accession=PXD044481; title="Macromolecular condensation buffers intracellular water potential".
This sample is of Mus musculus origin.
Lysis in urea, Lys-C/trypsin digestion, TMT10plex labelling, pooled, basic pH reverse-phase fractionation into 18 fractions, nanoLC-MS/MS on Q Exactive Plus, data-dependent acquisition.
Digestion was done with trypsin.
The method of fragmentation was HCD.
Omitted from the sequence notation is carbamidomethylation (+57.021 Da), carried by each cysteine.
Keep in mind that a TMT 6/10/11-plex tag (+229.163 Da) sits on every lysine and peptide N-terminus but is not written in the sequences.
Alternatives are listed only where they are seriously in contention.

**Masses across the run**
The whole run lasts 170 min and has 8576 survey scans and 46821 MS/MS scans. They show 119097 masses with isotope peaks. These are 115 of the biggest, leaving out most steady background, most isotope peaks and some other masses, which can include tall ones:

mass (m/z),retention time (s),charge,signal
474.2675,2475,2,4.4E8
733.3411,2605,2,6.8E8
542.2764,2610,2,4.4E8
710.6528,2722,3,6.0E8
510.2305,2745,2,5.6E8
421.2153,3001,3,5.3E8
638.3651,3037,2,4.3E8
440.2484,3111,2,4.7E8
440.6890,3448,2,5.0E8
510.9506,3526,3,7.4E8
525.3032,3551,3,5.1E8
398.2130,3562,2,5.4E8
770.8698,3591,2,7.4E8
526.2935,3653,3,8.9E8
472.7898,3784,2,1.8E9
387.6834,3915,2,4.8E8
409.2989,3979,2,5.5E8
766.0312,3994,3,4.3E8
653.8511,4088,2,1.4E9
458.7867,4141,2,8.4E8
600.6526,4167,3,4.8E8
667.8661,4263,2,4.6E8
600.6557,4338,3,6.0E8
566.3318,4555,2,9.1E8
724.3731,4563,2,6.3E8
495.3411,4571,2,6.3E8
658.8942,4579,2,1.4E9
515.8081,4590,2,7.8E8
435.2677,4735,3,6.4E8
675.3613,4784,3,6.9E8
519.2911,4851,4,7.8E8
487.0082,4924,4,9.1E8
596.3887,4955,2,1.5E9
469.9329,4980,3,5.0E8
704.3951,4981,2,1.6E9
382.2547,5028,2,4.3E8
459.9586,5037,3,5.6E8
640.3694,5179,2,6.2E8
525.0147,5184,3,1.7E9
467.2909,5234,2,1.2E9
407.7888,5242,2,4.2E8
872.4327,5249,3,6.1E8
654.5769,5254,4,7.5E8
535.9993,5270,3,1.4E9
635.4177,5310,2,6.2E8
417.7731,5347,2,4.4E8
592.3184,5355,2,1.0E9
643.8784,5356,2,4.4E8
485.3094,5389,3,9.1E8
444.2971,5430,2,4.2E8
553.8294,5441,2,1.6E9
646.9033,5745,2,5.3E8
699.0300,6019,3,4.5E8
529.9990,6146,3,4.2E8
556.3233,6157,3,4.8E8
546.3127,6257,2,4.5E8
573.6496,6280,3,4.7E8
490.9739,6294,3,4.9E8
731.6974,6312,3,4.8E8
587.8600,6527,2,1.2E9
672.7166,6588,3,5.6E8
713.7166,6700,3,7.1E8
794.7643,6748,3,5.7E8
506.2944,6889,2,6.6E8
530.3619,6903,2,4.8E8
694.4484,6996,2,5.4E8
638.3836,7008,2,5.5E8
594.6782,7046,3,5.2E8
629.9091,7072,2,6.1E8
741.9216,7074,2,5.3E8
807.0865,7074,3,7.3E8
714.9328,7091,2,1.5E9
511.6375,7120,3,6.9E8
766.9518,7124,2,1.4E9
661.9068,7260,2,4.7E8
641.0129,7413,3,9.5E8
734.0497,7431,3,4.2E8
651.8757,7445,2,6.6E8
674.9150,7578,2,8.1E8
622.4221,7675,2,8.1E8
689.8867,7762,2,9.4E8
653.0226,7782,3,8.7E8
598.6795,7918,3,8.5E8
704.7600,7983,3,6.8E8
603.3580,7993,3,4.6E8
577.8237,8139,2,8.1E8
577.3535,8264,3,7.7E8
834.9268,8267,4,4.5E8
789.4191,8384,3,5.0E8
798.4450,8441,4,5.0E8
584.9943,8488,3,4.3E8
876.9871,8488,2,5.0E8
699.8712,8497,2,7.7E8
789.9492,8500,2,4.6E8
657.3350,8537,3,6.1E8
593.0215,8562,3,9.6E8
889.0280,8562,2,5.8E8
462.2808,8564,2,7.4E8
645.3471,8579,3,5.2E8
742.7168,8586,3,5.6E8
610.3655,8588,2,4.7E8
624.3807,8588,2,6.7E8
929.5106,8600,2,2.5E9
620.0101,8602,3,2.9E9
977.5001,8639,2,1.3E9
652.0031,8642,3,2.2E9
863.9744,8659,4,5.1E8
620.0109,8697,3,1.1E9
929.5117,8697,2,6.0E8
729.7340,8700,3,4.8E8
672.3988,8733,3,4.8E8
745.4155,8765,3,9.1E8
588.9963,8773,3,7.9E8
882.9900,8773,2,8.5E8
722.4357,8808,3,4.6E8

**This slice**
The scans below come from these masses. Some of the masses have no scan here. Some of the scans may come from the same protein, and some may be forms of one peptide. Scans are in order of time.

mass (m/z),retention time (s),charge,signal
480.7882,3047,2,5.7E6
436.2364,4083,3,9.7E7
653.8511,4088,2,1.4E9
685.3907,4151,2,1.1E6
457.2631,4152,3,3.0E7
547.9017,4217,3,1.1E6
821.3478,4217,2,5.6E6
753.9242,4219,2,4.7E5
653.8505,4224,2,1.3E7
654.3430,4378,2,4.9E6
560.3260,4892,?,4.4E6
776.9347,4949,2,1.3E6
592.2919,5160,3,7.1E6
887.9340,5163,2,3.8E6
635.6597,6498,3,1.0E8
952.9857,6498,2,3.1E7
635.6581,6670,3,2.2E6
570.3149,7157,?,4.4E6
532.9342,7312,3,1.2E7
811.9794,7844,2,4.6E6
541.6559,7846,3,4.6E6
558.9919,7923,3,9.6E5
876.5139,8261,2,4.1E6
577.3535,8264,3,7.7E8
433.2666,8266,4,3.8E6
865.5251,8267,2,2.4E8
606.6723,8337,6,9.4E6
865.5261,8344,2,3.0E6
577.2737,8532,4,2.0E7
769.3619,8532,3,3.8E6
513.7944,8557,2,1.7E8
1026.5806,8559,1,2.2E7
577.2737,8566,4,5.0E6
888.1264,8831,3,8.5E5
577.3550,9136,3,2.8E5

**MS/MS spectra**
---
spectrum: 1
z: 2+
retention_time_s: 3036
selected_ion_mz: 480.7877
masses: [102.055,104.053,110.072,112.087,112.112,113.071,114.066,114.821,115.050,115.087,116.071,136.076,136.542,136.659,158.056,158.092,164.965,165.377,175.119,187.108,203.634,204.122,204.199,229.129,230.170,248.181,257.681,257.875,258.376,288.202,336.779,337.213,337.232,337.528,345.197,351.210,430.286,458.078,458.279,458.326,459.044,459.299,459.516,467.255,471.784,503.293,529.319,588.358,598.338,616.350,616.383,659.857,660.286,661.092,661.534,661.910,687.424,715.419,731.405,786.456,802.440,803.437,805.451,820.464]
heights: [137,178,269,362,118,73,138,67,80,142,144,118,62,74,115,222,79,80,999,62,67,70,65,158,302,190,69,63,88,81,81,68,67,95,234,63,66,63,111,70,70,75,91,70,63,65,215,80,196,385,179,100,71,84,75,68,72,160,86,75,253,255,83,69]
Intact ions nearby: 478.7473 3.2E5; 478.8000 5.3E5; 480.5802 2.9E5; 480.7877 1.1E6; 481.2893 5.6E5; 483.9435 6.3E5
Peak assignments: 175.119: y1 +R, 503.293: y5, 616.383: y6 +L, 345.197: b1 +D, 458.279: b2 +L, 529.319: b3 +A, 616.350: b4 +S, 715.419: b5 +V, 786.456: b6 +A, 158.092: y1-NH3, 229.129: y2-NH3, 598.338: b4-H2O, 430.286: a2, 588.358: a4, 687.424: a5, 471.784: precursor-H2O^2, 112.087: R-NH3 immonium, 230.170: whole tag
Best candidate: DLASVAR
Posterior probability: 95%
Competing matches: none

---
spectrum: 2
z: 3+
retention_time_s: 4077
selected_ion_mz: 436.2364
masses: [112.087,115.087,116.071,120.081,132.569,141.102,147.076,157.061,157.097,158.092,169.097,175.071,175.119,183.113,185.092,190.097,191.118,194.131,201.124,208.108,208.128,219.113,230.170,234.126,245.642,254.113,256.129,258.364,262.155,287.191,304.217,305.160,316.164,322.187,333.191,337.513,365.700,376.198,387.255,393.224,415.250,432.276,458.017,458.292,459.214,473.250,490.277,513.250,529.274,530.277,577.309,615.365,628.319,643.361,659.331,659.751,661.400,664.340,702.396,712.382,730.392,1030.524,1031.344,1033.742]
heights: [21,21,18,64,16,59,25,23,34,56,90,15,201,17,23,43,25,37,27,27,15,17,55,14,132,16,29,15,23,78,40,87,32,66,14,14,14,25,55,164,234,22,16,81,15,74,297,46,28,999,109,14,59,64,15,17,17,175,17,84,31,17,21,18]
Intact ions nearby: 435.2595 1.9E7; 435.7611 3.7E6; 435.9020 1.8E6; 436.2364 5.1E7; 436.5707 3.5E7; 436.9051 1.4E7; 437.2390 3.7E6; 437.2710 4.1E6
Peak assignments: 175.119: y1 +R, 322.187: y2 +F, 393.224: y3 +A, 490.277: y4 +P, 245.642: y4^2, 577.309: y5 +S, 664.340: y6 +S, 287.191: b1 +G, 415.250: b2 +Q, 530.277: b3 +D, 643.361: b4 +L, 730.392: b5 +S, 158.092: y1-NH3, 305.160: y2-NH3, 376.198: y3-NH3, 473.250: y4-NH3, 513.250: b3-NH3, 712.382: b5-H2O, 387.255: a2, 615.365: a4, 702.396: a5, 141.102: int. PA-CO, 147.076: int. SS-CO, 157.061: int. SS-H2O, 157.097: int. SP-CO, 169.097: int. PA, 175.071: int. SS, 183.113: int. LS-H2O, 185.092: int. SP, 191.118: int. AF-CO, 201.124: int. LS, 219.113: int. AF, 256.129: int. SPA, 316.164: int. PAF, 112.087: R-NH3 immonium, 120.081: F immonium, 230.170: whole tag
Best candidate: GQDLSSPAFR
Posterior probability: 99%
Competing matches: none

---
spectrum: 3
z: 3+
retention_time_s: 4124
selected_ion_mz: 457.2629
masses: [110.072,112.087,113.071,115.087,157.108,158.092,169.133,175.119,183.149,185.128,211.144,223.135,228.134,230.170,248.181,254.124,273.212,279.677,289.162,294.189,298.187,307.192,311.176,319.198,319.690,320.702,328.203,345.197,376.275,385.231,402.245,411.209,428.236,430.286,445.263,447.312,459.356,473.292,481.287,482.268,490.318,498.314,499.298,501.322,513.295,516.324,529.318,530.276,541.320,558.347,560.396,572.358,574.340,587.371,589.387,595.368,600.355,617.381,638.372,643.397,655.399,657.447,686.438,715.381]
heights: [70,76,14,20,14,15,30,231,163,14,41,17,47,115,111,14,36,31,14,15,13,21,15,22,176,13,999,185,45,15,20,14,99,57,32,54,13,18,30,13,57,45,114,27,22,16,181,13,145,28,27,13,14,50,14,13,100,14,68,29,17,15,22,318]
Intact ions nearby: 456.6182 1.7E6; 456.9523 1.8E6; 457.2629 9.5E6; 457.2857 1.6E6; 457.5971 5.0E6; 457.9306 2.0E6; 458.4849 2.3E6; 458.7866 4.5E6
Peak assignments: 175.119: y1 +R, 445.263: y3 +NR, 223.135: y3^2, 558.347: y4 +L, 279.677: y4^2, 655.399: y5 +P, 328.203: y5^2, 513.295: y9^2, 345.197: b1 +D, 529.318: b3 +LA, 600.355: b4 +A, 715.381: b5 +D, 157.108: y1-H2O, 158.092: y1-NH3, 428.236: y3-NH3, 541.320: y4-NH3, 638.372: y5-NH3, 319.690: y5-NH3^2, 430.286: a2, 501.322: a3, 572.358: a4, 183.149: int. PL-CO, 185.128: int. LA, 211.144: int. PL, 228.134: int. LN, 481.287: int. PLNR, 112.087: R-NH3 immonium, 230.170: whole tag
Best candidate: DLAADPLNRR
Posterior probability: 99%
Competing matches: none

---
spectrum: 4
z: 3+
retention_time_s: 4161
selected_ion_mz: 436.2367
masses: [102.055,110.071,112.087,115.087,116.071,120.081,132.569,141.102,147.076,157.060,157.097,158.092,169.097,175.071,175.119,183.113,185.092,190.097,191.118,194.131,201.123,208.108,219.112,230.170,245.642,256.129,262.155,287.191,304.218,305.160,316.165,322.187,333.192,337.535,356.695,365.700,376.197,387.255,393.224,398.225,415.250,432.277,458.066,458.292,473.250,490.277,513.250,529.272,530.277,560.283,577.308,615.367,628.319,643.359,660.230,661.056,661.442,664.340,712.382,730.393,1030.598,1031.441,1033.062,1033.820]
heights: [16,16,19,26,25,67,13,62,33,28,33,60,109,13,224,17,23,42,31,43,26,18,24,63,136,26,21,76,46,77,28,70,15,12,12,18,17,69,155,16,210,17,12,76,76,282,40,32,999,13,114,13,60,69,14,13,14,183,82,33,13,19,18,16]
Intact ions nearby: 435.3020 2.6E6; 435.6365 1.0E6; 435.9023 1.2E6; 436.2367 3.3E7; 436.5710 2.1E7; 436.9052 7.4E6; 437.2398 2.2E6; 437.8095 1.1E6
The same precursor as scan 2. Shared peaks include scan 2's b5, y1, y2, y3, y4, y4^2, y5 and y6.
Peak assignments: 175.119: y1 +R, 322.187: y2 +F, 393.224: y3 +A, 490.277: y4 +P, 245.642: y4^2, 577.308: y5 +S, 664.340: y6 +S, 287.191: b1 +G, 415.250: b2 +Q, 530.277: b3 +D, 643.359: b4 +L, 730.393: b5 +S, 158.092: y1-NH3, 305.160: y2-NH3, 376.197: y3-NH3, 473.250: y4-NH3, 560.283: y5-NH3, 398.225: b2-NH3, 513.250: b3-NH3, 712.382: b5-H2O, 387.255: a2, 615.367: a4, 141.102: int. PA-CO, 147.076: int. SS-CO, 157.060: int. SS-H2O, 157.097: int. SP-CO, 169.097: int. PA, 175.071: int. SS, 183.113: int. LS-H2O, 185.092: int. SP, 191.118: int. AF-CO, 201.123: int. LS, 219.112: int. AF, 256.129: int. SPA, 316.165: int. PAF, 112.087: R-NH3 immonium, 120.081: F immonium, 230.170: whole tag
Best candidate: GQDLSSPAFR
Posterior probability: 99%
Competing matches: none

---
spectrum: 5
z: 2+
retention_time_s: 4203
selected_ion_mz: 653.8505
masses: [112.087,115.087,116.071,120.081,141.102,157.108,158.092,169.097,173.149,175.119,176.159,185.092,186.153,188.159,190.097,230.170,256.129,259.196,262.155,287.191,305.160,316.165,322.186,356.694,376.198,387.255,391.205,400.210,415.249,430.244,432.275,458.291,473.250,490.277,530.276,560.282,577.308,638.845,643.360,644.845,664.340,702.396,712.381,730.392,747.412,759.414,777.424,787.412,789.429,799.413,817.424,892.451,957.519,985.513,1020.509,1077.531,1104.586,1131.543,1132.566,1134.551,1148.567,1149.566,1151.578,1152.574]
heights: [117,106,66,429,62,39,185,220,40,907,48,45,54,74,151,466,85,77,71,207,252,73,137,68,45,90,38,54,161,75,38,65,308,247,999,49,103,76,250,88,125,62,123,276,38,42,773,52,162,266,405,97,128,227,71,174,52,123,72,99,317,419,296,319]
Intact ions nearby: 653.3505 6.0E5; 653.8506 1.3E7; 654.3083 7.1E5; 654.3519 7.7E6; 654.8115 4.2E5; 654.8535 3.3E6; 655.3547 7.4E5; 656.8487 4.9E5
The same neutral mass as scan 2, at another charge, but 2 min later. Shared peaks include scan 2's b3, b4, b5, y1, y2, y4, y5 and y6.
Peak assignments: 175.119: y1 +R, 322.186: y2 +F, 490.277: y4 +PA, 577.308: y5 +S, 664.340: y6 +S, 777.424: y7 +L, 892.451: y8 +D, 1020.509: y9 +Q, 287.191: b1 +G, 415.249: b2 +Q, 530.276: b3 +D, 643.360: b4 +L, 730.392: b5 +S, 817.424: b6 +S, 985.513: b8 +PA, 157.108: y1-H2O, 158.092: y1-NH3, 305.160: y2-NH3, 376.198: y3-NH3, 473.250: y4-NH3, 560.282: y5-NH3, 759.414: y7-H2O, 712.381: b5-H2O, 799.413: b6-H2O, 259.196: a1, 387.255: a2, 702.396: a5, 789.429: a6, 957.519: a8, 644.845: precursor-H2O^2, 141.102: int. PA-CO, 169.097: int. PA, 185.092: int. SP, 256.129: int. SPA, 316.165: int. PAF, 112.087: R-NH3 immonium, 120.081: F immonium, 230.170: whole tag
Best candidate: GQDLSSPAFR
Posterior probability: 99%
Competing matches: none

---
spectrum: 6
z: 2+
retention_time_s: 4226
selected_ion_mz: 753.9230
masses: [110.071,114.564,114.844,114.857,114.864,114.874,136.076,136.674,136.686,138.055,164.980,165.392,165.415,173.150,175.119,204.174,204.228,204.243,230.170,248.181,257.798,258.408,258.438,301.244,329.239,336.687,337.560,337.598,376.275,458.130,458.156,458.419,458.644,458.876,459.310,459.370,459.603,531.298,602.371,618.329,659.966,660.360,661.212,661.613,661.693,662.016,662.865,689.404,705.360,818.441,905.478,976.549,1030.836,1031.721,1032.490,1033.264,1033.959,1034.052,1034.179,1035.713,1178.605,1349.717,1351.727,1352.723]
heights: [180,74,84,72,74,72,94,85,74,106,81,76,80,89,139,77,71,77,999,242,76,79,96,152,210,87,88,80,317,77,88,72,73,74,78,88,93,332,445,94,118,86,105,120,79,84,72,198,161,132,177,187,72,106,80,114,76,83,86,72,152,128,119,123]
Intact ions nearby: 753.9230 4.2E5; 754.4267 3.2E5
Peak assignments: 376.275: y1 +K, 602.371: y3 +PE, 689.404: y4 +S, 976.549: y7 +SSL, 1178.605: y9 +SD, 329.239: b1 +V, 531.298: b3 +SD, 618.329: b4 +S, 705.360: b5 +S, 818.441: b6 +L, 905.478: b7 +S, 301.244: a1, 230.170: whole tag
Best candidate: VSDSSLSPEK
Posterior probability: 99%
Competing matches: none

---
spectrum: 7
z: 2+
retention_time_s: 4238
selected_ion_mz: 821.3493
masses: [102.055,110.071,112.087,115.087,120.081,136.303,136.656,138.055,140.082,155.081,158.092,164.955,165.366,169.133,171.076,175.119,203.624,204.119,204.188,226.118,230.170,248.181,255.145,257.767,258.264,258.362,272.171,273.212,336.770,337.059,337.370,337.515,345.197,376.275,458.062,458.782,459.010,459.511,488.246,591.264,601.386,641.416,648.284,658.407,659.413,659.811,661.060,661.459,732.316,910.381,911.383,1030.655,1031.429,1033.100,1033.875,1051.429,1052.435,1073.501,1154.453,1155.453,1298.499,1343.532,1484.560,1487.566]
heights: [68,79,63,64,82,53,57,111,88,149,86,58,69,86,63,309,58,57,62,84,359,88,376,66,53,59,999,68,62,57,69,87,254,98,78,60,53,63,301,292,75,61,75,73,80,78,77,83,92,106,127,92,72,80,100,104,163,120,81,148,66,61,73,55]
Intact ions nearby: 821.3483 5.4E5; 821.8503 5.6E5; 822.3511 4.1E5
Peak assignments: 175.119: y1 +R, 272.171: y2 +P, 488.246: y4 +SE, 732.316: y6 +ED, 1051.429: y9 +GFD, 345.197: b1 +D, 591.264: b3 +MD, 648.284: b4 +G, 910.381: b6 +FD, 1154.453: b8 +ED, 158.092: y1-NH3, 255.145: y2-NH3, 102.055: E immonium, 112.087: R-NH3 immonium, 120.081: F immonium, 230.170: whole tag
Best candidate: DMDGFDEDSEPR
Posterior probability: 99%
Competing matches: none

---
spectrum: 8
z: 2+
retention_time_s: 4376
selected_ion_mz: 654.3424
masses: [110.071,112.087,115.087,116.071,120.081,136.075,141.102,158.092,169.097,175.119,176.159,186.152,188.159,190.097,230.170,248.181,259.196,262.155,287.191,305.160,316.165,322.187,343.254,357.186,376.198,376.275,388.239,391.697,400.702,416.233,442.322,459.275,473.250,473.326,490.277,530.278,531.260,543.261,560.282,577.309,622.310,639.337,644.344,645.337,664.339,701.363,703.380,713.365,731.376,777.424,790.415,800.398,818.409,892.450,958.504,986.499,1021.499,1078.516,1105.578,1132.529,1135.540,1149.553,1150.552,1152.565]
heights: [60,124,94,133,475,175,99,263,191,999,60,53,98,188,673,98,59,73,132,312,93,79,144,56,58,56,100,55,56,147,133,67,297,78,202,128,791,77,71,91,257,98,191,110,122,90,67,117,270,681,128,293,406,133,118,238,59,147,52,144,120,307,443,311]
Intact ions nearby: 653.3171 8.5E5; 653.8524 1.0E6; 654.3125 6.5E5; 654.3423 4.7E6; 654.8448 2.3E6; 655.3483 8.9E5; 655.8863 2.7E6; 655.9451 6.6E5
Compared with scan 4, the neutral mass is about 0.98 Da heavier. The peaks in common include scan 4's b1, y1, y2, y4, y5 and y6. Shifted by that mass: that scan's b2 to 416.233, b3 to 531.260, b4 to 644.344, b5 to 731.376.
Peak assignments: 175.119: y1 +R, 322.187: y2 +F, 490.277: y4 +PA, 577.309: y5 +S, 664.339: y6 +S, 777.424: y7 +L, 892.450: y8 +D, 1021.499: y9 +Q[Deamidated], 287.191: b1 +G, 416.233: b2 +Q[Deamidated], 531.260: b3 +D, 644.344: b4 +L, 731.376: b5 +S, 818.409: b6 +S, 986.499: b8 +PA, 158.092: y1-NH3, 305.160: y2-NH3, 376.198: y3-NH3, 473.250: y4-NH3, 560.282: y5-NH3, 713.365: b5-H2O, 800.398: b6-H2O, 259.196: a1, 388.239: a2, 703.380: a5, 790.415: a6, 958.504: a8, 645.337: precursor-H2O^2, 141.102: int. PA-CO, 169.097: int. PA, 316.165: int. PAF, 112.087: R-NH3 immonium, 120.081: F immonium, 230.170: whole tag
Best candidate: GQ[Deamidated]DLSSPAFR
Posterior probability: 99%
Competing matches: none

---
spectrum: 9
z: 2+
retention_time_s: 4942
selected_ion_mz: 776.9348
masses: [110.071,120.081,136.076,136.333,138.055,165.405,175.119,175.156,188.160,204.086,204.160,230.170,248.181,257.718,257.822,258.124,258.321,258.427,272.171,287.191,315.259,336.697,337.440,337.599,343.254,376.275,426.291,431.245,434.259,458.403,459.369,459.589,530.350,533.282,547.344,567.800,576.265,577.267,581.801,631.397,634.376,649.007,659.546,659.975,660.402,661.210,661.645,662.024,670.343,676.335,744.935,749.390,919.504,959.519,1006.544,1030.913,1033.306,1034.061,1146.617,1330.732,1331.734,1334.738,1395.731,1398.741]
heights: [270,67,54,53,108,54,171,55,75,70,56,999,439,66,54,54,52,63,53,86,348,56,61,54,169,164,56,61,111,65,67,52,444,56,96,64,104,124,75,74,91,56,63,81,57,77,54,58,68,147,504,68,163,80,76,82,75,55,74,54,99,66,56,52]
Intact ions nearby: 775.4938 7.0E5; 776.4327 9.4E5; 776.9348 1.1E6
Peak assignments: 376.275: y1 +K, 919.504: y7, 1006.544: y8 +S, 287.191: b1 +G, 434.259: b2 +F, 547.344: b3 +L, 634.376: b4 +S, 120.081: F immonium, 230.170: whole tag
Best candidate: GFLSPGSQSSK
Posterior probability: 90%
Competing matches: none

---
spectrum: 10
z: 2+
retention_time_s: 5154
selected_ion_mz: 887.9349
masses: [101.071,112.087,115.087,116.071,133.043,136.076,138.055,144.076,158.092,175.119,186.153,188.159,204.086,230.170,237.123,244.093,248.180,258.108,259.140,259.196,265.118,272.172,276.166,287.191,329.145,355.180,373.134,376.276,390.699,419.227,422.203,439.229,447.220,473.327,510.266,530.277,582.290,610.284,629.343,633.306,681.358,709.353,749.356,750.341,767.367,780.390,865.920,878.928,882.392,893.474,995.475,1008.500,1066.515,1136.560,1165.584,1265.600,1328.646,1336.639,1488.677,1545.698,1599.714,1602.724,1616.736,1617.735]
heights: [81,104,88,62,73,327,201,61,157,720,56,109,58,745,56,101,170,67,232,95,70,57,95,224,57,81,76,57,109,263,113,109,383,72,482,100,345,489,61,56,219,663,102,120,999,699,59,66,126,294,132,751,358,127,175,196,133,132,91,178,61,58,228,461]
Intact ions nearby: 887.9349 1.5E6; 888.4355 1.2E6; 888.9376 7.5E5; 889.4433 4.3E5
Peak assignments: 175.119: y1 +R, 276.166: y2 +T, 439.229: y3 +Y, 510.266: y4 +A, 767.367: y6 +QE, 882.392: y7 +D, 995.475: y8 +L, 1066.515: y9 +A, 1165.584: y10 +V, 1328.646: y11 +Y, 1488.677: y12 +C, 287.191: b1 +G, 447.220: b2 +C, 610.284: b3 +Y, 709.353: b4 +V, 780.390: b5 +A, 893.474: b6 +L, 1008.500: b7 +D, 1136.560: b8 +Q, 1265.600: b9 +E, 1336.639: b10 +A, 158.092: y1-NH3, 259.140: y2-NH3, 422.203: y3-NH3, 749.356: y6-H2O, 750.341: y6-NH3, 259.196: a1, 419.227: a2, 582.290: a3, 681.358: a4, 878.928: precursor-H2O^2, 237.123: int. YT-CO, 244.093: int. DQ, 258.108: int. QE, 265.118: int. YT, 329.145: int. QEA, 373.134: int. DQE, 101.071: Q immonium, 112.087: R-NH3 immonium, 133.043: C(cam) immonium, 136.076: Y immonium, 230.170: whole tag
Best candidate: GCYVALDQEAYTR
Posterior probability: 99%
Competing matches: none

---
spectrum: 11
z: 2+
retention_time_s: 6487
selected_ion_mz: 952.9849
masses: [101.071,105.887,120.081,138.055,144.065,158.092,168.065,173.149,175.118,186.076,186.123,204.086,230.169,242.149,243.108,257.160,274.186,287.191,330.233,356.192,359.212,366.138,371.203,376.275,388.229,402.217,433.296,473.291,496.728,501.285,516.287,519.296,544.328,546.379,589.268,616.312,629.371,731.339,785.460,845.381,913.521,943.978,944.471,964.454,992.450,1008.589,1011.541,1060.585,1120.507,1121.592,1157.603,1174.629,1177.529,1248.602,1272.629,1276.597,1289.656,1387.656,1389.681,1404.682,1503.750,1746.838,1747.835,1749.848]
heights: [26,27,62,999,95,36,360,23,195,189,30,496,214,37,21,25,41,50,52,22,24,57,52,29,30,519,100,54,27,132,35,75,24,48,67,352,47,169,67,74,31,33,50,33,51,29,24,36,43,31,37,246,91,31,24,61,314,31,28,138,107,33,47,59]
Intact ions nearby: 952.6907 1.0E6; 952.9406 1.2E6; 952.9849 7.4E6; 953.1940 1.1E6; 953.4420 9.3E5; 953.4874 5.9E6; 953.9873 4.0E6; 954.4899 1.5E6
Peak assignments: 175.118: y1 +R, 274.186: y2 +V, 388.229: y3 +N, 516.287: y4 +Q, 629.371: y5 +L, 785.460: y7 +GV, 913.521: y8 +Q, 1060.585: y9 +F, 1174.629: y10 +N, 1289.656: y11 +D, 1404.682: y12 +N[Deamidated], 1503.750: y13 +V, 287.191: b1 +G, 402.217: b2 +D, 501.285: b3 +V, 616.312: b4 +N[Deamidated], 731.339: b5 +D, 845.381: b6 +N, 992.450: b7 +F, 1120.507: b8 +Q, 1177.529: b9 +G, 1276.597: b10 +V, 1389.681: b11 +L, 158.092: y1-NH3, 257.160: y2-NH3, 371.203: y3-NH3, 1157.603: y10-NH3, 1272.629: y11-NH3, 1387.656: y12-NH3, 473.291: a3, 964.454: a7, 1248.602: a10, 943.978: precursor-H2O^2, 944.471: precursor-NH3^2, 242.149: int. LQ, 243.108: int. QN, 356.192: int. LQN, 101.071: Q immonium, 120.081: F immonium, 230.169: whole tag
Best candidate: GDVN[Deamidated]DNFQGVLQNVR
Posterior probability: 99%
Competing matches: none

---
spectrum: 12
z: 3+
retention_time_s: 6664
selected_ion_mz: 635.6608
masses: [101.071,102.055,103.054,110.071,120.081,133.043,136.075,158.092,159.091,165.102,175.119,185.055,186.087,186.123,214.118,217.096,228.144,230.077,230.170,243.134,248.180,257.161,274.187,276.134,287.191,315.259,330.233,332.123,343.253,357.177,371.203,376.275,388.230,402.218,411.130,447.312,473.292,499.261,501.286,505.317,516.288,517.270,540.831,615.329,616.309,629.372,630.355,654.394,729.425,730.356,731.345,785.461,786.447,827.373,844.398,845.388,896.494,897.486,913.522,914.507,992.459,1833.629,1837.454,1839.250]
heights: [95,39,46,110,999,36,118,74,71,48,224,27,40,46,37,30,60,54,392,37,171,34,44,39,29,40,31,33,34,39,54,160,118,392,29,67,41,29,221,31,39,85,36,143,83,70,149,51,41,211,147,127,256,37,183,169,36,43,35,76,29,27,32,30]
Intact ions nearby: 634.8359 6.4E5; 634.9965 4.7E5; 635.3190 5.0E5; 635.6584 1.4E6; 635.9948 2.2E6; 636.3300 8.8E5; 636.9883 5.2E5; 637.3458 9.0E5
The same neutral mass as scan 11, in a different charge state, but 3 min later. A modification may sit on another residue here, which would move the fragments between the two sites. Recurring here: that scan's b1, b2, b3, y1, y2 and y3.
Peak assignments: 175.119: y1 +R, 274.187: y2 +V, 388.230: y3 +N, 517.270: y4 +Q[Deamidated], 630.355: y5 +L, 729.425: y6 +V, 786.447: y7 +G, 914.507: y8 +Q, 287.191: b1 +G, 402.218: b2 +D, 501.286: b3 +V, 615.329: b4 +N, 730.356: b5 +D, 844.398: b6 +N, 158.092: y1-NH3, 257.161: y2-NH3, 371.203: y3-NH3, 499.261: y4-H2O, 897.486: y8-NH3, 827.373: b6-NH3, 473.292: a3, 186.087: int. QG, 186.123: int. VN-CO, 214.118: int. VN, 230.077: int. ND, 243.134: int. LQ[Deamidated], 276.134: int. FQ, 357.177: int. LQ[Deamidated]N, 101.071: Q immonium, 120.081: F immonium, 230.170: whole tag
Best candidate: GDVNDNFQGVLQ[Deamidated]NVR
Posterior probability: 95%
Competing matches: none

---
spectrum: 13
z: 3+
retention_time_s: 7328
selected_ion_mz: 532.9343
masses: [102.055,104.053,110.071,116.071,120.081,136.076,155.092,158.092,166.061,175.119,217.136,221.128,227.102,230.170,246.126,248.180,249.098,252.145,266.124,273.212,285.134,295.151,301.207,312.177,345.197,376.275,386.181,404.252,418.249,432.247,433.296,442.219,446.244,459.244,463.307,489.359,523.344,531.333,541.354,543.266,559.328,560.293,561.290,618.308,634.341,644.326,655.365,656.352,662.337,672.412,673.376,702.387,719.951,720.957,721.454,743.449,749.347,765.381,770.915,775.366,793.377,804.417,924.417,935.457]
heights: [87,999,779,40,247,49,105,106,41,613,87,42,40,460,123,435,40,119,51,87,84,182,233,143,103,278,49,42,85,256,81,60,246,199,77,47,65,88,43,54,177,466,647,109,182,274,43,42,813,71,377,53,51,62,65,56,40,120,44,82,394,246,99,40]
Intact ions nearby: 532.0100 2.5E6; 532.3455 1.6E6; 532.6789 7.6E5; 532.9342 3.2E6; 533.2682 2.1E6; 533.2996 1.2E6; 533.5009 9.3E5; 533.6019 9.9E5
Peak assignments: 175.119: y1 +R, 312.177: y2 +H, 459.244: y3 +F, 560.293: y4 +T, 673.376: y5 +L, 804.417: y6 +M, 935.457: y7 +M, 301.207: b1 +A, 432.247: b2 +M, 561.290: b3 +E, 662.337: b4 +T, 793.377: b5 +M, 924.417: b6 +M, 158.092: y1-NH3, 295.151: y2-NH3, 442.219: y3-NH3, 543.266: y4-NH3, 655.365: y5-H2O, 656.352: y5-NH3, 644.326: b4-H2O, 775.366: b5-H2O, 273.212: a1, 404.252: a2, 634.341: a4, 765.381: a5, 285.134: int. FH, 386.181: int. TFH, 102.055: E immonium, 104.053: M immonium, 110.071: H immonium, 120.081: F immonium, 230.170: whole tag
Best candidate: AMETMMLTFHR
Posterior probability: 99%
Competing matches: none

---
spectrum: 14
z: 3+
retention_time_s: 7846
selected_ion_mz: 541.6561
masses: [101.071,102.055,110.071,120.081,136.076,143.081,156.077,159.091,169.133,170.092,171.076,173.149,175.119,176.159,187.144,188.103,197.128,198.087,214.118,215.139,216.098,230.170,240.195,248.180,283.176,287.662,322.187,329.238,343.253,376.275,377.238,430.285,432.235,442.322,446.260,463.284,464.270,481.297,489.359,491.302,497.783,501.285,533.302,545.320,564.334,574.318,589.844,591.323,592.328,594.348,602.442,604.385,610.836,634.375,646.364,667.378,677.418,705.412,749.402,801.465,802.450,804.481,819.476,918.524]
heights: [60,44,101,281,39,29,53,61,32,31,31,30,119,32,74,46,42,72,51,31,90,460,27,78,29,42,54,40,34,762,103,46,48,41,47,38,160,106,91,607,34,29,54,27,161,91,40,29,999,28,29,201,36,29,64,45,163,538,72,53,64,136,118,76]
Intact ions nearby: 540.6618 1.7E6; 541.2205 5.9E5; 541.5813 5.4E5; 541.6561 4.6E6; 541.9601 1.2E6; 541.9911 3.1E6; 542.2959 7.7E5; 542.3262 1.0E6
Peak assignments: 376.275: y1 +K, 491.302: y2 +D, 604.385: y3 +L, 819.476: y5 +NT, 377.238: b1 +F, 464.270: b2 +S, 592.328: b3 +Q, 705.412: b4 +I, 804.481: b5 +V, 918.524: b6 +N, 801.465: y5-H2O, 802.450: y5-NH3, 446.260: b2-H2O, 574.318: b3-H2O, 564.334: a3, 677.418: a4, 187.144: int. TL-CO, 188.103: int. SQ-CO, 197.128: int. TL-H2O, 198.087: int. SQ-H2O, 214.118: int. VN, 215.139: int. TL, 216.098: int. SQ, 101.071: Q immonium, 120.081: F immonium, 230.170: whole tag
Best candidate: FSQIVNTLDK
Posterior probability: 99%
Competing matches: none

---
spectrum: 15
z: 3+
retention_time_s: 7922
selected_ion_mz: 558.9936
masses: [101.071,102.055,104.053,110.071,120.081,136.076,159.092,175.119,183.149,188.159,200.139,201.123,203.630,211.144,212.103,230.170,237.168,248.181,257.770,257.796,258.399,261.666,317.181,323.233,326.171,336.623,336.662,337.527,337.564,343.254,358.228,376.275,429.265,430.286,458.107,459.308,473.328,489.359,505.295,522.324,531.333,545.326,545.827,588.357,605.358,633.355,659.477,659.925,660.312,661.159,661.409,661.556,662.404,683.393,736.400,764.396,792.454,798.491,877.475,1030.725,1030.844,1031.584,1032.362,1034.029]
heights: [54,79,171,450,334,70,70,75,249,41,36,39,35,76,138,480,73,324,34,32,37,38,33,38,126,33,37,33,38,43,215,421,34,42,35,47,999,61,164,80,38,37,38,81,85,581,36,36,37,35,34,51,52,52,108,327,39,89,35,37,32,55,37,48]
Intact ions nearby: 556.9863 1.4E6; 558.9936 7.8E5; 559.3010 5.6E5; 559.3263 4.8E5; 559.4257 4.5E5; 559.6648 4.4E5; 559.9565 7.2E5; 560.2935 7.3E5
Peak assignments: 376.275: y1 +K, 473.328: y2 +P, 237.168: y2^2, 588.357: y3 +D, 798.491: y5 +PL, 358.228: b1 +Q, 505.295: b2 +F, 633.355: b3 +Q, 764.396: b4 +M, 877.475: b5 +I, 605.358: a3, 736.400: a4, 183.149: int. IP-CO, 211.144: int. IP, 326.171: int. PLD, 101.071: Q immonium, 104.053: M immonium, 120.081: F immonium, 230.170: whole tag
Best candidate: QFQMIPLDPK
Posterior probability: 99%
Competing matches: none

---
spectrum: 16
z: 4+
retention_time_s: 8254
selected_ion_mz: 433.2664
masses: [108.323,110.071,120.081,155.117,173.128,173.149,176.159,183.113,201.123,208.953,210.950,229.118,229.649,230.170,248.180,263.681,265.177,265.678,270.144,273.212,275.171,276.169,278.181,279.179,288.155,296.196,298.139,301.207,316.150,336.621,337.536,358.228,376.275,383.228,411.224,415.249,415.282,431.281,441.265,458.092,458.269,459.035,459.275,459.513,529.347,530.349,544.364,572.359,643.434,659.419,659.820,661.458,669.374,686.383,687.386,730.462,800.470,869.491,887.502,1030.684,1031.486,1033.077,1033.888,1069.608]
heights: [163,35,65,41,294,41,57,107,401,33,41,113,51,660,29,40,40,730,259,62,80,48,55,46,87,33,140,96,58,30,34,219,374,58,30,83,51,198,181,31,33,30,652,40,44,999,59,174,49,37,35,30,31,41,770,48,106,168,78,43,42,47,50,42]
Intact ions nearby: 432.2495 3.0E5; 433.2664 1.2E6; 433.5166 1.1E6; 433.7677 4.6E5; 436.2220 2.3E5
Peak assignments: 376.275: y1 +K, 530.349: y3 +PG, 265.678: y3^2, 643.434: y4 +L, 730.462: y5 +S, 301.207: b1 +A, 358.228: b2 +G, 459.275: b3 +T, 572.359: b4 +L, 687.386: b5 +D, 800.470: b6 +L, 887.502: b7 +S, 441.265: b3-H2O, 669.374: b5-H2O, 869.491: b7-H2O, 1069.608: b9-H2O, 273.212: a1, 431.281: a3, 544.364: a4, 173.128: int. LS-CO, 183.113: int. LS-H2O, 201.123: int. LS, 229.118: int. LD, 270.144: int. SLS-H2O, 288.155: int. SLS, 298.139: int. DLS-H2O, 316.150: int. DLS, 230.170: whole tag
Best candidate: AGTLDLSLSLPGK
Posterior probability: 99%
Competing matches: none

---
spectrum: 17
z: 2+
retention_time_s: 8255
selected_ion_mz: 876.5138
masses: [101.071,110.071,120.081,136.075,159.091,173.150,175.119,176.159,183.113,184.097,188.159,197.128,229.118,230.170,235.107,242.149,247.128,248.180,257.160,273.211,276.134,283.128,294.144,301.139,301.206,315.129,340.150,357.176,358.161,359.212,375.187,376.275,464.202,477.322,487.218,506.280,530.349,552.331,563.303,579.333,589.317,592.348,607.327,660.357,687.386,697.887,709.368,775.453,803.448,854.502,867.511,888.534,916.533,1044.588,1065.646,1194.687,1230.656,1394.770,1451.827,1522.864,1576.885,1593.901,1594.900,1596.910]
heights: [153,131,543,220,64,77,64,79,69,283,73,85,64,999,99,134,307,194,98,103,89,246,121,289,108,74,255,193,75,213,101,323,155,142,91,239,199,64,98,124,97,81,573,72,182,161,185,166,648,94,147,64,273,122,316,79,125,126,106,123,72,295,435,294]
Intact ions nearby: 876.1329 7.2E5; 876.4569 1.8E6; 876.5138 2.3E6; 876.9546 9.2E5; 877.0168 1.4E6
Peak assignments: -
Best candidate: no reliable match

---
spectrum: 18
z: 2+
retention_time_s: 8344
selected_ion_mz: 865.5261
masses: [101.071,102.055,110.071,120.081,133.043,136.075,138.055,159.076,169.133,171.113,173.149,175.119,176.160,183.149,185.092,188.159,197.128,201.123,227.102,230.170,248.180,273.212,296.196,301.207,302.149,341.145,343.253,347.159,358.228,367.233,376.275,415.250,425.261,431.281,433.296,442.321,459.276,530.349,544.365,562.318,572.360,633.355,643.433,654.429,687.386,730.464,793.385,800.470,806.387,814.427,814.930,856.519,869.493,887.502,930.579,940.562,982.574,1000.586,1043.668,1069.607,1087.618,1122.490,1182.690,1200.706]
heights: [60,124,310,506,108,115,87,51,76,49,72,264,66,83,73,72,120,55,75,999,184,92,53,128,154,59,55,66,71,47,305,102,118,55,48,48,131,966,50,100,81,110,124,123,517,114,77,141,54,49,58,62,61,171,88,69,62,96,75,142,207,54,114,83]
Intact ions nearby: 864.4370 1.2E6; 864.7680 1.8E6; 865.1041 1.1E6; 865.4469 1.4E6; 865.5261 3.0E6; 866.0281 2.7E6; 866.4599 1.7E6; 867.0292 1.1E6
The same neutral mass as scan 16, in a different charge state, but 2 min later. Recurring here: that scan's b4, b5, b6, b7, y1, y3, y4 and y5.
Peak assignments: 376.275: y1 +K, 433.296: y2 +G, 530.349: y3 +P, 643.433: y4 +L, 730.464: y5 +S, 930.579: y7 +SL, 1043.668: y8 +L, 301.207: b1 +A, 358.228: b2 +G, 459.276: b3 +T, 572.360: b4 +L, 687.386: b5 +D, 800.470: b6 +L, 887.502: b7 +S, 1000.586: b8 +L, 1087.618: b9 +S, 1200.706: b10 +L, 869.493: b7-H2O, 982.574: b8-H2O, 1069.607: b9-H2O, 1182.690: b10-H2O, 273.212: a1, 431.281: a3, 544.365: a4, 856.519: precursor-H2O^2, 159.076: int. GT, 201.123: int. LS, 230.170: whole tag
Best candidate: AGTLDLSLSLPGK
Posterior probability: 99%
Competing matches: none

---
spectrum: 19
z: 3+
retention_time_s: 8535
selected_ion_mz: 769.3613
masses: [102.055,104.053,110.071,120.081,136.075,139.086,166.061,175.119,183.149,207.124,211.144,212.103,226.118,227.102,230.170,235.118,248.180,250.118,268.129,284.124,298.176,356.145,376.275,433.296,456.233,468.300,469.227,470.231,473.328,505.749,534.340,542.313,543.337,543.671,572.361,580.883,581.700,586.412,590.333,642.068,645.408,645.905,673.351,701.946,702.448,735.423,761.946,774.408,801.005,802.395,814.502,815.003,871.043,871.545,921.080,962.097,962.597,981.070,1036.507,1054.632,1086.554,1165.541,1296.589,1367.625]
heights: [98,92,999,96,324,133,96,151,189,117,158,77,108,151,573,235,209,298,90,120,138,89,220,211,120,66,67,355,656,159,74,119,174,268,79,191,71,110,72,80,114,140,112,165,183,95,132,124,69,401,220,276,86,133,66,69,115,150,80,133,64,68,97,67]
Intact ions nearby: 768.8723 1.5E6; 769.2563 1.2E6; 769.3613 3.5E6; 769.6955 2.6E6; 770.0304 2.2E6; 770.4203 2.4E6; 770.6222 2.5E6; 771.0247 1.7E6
Peak assignments: 175.119: y1 +R, 1036.507: y8, 1165.541: y9 +E, 1296.589: y10 +M, 1367.625: y11 +A, 542.313: b3 +PSQ, 673.351: b4 +M, 802.395: b5 +E, 470.231: b6^2 +H, 505.749: b7^2 +A, 102.055: E immonium, 104.053: M immonium, 110.071: H immonium, 120.081: F immonium, 230.170: whole tag
Best candidate: PSQMEHAMETMMLTFHR
Posterior probability: 99%
Competing matches: none

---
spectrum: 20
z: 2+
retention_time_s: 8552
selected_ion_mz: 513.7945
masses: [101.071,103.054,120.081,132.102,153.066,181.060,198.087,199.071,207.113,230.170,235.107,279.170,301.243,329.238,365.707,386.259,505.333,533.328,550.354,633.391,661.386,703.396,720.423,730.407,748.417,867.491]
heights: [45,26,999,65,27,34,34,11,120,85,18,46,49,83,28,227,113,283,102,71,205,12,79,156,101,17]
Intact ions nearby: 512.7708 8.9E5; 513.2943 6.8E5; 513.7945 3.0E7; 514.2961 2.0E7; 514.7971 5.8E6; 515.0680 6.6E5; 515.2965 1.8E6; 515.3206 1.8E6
Peak assignments: 132.102: y1 +L, 279.170: y2 +F, 329.238: b1 +V, 386.259: b2 +G, 533.328: b3 +F, 661.386: b4 +Q, 748.417: b5 +S, 730.407: b5-H2O, 301.243: a1, 505.333: a3, 633.391: a4, 720.423: a5, 207.113: int. SF-CO, 235.107: int. SF, 101.071: Q immonium, 120.081: F immonium, 230.170: whole tag
Best candidate: VGFQSFL
Posterior probability: 99%
Competing matches: none

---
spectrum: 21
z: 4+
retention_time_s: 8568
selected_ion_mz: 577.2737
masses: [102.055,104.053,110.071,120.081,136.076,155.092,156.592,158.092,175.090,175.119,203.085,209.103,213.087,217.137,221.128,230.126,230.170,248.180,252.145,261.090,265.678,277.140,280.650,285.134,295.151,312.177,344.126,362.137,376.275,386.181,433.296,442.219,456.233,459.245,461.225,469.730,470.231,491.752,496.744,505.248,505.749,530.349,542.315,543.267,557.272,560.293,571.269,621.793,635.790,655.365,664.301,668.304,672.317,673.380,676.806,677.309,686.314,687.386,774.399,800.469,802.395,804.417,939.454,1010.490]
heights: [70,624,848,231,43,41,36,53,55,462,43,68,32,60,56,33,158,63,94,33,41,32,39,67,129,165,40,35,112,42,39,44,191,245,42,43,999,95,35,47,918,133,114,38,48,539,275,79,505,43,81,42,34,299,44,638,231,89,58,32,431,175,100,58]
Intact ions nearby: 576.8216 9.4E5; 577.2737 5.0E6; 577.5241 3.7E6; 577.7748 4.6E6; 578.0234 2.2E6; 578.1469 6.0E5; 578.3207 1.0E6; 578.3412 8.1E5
The same neutral mass as scan 19, in a different charge state. The peaks in common include that scan's b3, b5, b6^2, b7^2 and y1.
Peak assignments: 175.119: y1 +R, 312.177: y2 +H, 156.592: y2^2, 459.245: y3 +F, 230.126: y3^2, 560.293: y4 +T, 280.650: y4^2, 673.380: y5 +L, 804.417: y6 +M, 542.315: b3 +PSQ, 802.395: b5 +ME, 939.454: b6 +H, 470.231: b6^2, 1010.490: b7 +A, 505.749: b7^2, 571.269: b8^2 +M, 635.790: b9^2 +E, 686.314: b10^2 +T, 158.092: y1-NH3, 295.151: y2-NH3, 442.219: y3-NH3, 543.267: y4-NH3, 655.365: y5-H2O, 461.225: b6-H2O^2, 496.744: b7-H2O^2, 677.309: b10-H2O^2, 774.399: a5, 175.090: int. AM-CO, 203.085: int. AM, 209.103: int. HA, 261.090: int. ME, 285.134: int. FH, 344.126: int. MET-H2O, 362.137: int. MET, 386.181: int. TFH, 102.055: E immonium, 104.053: M immonium, 110.071: H immonium, 120.081: F immonium, 230.170: whole tag
Best candidate: PSQMEHAMETMMLTFHR
Posterior probability: 99%
Competing matches: none

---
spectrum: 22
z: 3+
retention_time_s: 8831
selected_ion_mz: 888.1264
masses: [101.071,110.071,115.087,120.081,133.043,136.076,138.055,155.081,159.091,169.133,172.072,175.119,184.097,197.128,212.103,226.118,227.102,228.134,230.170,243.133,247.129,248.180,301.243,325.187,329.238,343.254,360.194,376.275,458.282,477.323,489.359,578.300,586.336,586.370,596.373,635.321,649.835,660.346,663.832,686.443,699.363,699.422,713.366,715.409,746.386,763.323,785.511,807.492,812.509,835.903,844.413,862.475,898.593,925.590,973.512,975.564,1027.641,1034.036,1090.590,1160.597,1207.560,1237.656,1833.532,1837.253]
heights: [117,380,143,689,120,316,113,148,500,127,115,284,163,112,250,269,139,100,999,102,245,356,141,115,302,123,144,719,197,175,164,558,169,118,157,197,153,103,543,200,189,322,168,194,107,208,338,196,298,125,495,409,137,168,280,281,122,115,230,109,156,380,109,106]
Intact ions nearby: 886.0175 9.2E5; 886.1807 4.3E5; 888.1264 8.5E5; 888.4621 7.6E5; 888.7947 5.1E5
Peak assignments: 175.119: y1 +R, 360.194: y4 +GGA, 586.370: y6 +LI, 715.409: y7 +E, 862.475: y8 +F, 975.564: y9 +I, 1090.590: y10 +D, 1237.656: y11 +F, 578.300: b9^2, 635.321: b10^2 +N, 663.832: b11^2 +G, 713.366: b12^2 +V, 844.413: b14^2 +FD, 660.346: y12-NH3^2, 596.373: b3-NH3, 835.903: b14-NH3^2, 228.134: int. IGG, 120.081: F immonium, 230.170: whole tag
Best candidate: NRIPESGGDNGVFDIFELIGGAR
Posterior probability: 99%
Competing matches: none

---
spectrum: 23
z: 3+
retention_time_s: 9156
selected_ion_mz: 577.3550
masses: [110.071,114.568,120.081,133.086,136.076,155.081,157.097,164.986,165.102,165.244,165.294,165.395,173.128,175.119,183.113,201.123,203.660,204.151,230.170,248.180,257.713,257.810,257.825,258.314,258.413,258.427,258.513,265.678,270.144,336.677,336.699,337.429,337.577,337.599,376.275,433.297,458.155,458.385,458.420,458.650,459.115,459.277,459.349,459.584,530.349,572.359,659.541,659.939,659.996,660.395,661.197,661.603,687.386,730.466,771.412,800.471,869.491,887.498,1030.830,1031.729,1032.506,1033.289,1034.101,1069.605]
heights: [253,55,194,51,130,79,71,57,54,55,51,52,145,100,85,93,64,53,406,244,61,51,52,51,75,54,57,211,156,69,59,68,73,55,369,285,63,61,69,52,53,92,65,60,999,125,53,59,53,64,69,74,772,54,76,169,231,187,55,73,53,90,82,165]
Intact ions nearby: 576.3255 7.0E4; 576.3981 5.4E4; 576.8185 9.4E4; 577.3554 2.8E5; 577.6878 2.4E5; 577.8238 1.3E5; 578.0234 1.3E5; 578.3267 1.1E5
The same neutral mass as scan 18, in a different charge state, but 14 min later. Recurring here: that scan's b4, b5, b6, b7, y1, y2, y3 and y5.
Peak assignments: 376.275: y1 +K, 433.297: y2 +G, 530.349: y3 +P, 265.678: y3^2, 730.466: y5 +SL, 459.277: b3 +AGT, 572.359: b4 +L, 687.386: b5 +D, 800.471: b6 +L, 887.498: b7 +S, 869.491: b7-H2O, 1069.605: b9-H2O, 155.081: int. PG, 173.128: int. LS-CO, 183.113: int. LS-H2O, 201.123: int. LS, 230.170: whole tag
Best candidate: AGTLDLSLSLPGK
Posterior probability: 99%
Competing matches: none

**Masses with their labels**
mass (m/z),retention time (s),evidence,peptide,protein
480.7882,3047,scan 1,DLASVAR,Thbs1 (or a close relative)
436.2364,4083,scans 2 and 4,GQDLSSPAFR,Thbs1
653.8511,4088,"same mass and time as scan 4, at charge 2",GQDLSSPAFR,Thbs1
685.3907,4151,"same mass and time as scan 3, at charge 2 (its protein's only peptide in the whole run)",DLAADPLNRR,Armc1 (rests on one peptide)
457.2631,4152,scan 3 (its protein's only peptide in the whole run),DLAADPLNRR,Armc1 (rests on one peptide)
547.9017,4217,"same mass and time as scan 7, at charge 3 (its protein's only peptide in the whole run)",DMDGFDEDSEPR,Sdf4 (rests on one peptide)
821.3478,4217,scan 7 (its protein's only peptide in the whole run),DMDGFDEDSEPR,Sdf4 (rests on one peptide)
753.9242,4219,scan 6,VSDSSLSPEK,Rif1
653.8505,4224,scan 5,GQDLSSPAFR,Thbs1
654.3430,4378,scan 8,GQ[Deamidated]DLSSPAFR,Thbs1
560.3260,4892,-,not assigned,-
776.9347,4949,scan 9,GFLSPGSQSSK,Rif1
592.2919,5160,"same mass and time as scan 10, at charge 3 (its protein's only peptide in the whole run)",GCYVALDQEAYTR,Slc27a4 (rests on one peptide)
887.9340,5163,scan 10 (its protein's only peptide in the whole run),GCYVALDQEAYTR,Slc27a4 (rests on one peptide)
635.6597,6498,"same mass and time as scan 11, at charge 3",GDVN[Deamidated]DNFQGVLQNVR,Thbs1
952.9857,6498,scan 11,GDVN[Deamidated]DNFQGVLQNVR,Thbs1
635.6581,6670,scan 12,GDVNDNFQGVLQ[Deamidated]NVR,Thbs1
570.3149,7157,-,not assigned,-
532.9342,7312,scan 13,AMETMMLTFHR,S100a10
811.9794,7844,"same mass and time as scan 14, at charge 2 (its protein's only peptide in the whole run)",FSQIVNTLDK,Ephb3 (rests on one peptide)
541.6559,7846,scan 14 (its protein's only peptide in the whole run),FSQIVNTLDK,Ephb3 (rests on one peptide)
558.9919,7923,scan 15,QFQMIPLDPK,a variant or close relative of Thbs1
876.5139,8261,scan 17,not assigned,-
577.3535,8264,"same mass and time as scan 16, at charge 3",AGTLDLSLSLPGK,Thbs1
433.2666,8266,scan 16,AGTLDLSLSLPGK,Thbs1
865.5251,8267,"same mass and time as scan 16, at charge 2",AGTLDLSLSLPGK,Thbs1
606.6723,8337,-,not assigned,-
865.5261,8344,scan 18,AGTLDLSLSLPGK,Thbs1
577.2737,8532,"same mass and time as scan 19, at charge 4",PSQMEHAMETMMLTFHR,S100a10
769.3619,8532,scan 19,PSQMEHAMETMMLTFHR,S100a10
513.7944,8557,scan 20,VGFQSFL,S100a10
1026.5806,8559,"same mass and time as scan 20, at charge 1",VGFQSFL,S100a10
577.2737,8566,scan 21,PSQMEHAMETMMLTFHR,S100a10
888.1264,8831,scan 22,NRIPESGGDNGVFDIFELIGGAR,Thbs1
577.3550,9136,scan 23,AGTLDLSLSLPGK,Thbs1

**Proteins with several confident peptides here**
- Scans 1, 2, 4, 5, 8, 11, 12, 15, 16, 18, 22 and 23: 6 peptides of Thrombospondin-1 (Thbs1, P35441) or of its close relatives.
- Scans 6 and 9: 2 peptides of Telomere-associated protein RIF1 (Rif1, Q6PR54). These scans cover residues 1677-1686 and 2205-2215 of its 2419 residues.
- Scans 13, 19, 20 and 21: 3 peptides of Protein S100-A10 (S100a10, P08207). These scans cover residues 2-18 and 67-73 of its 97 residues.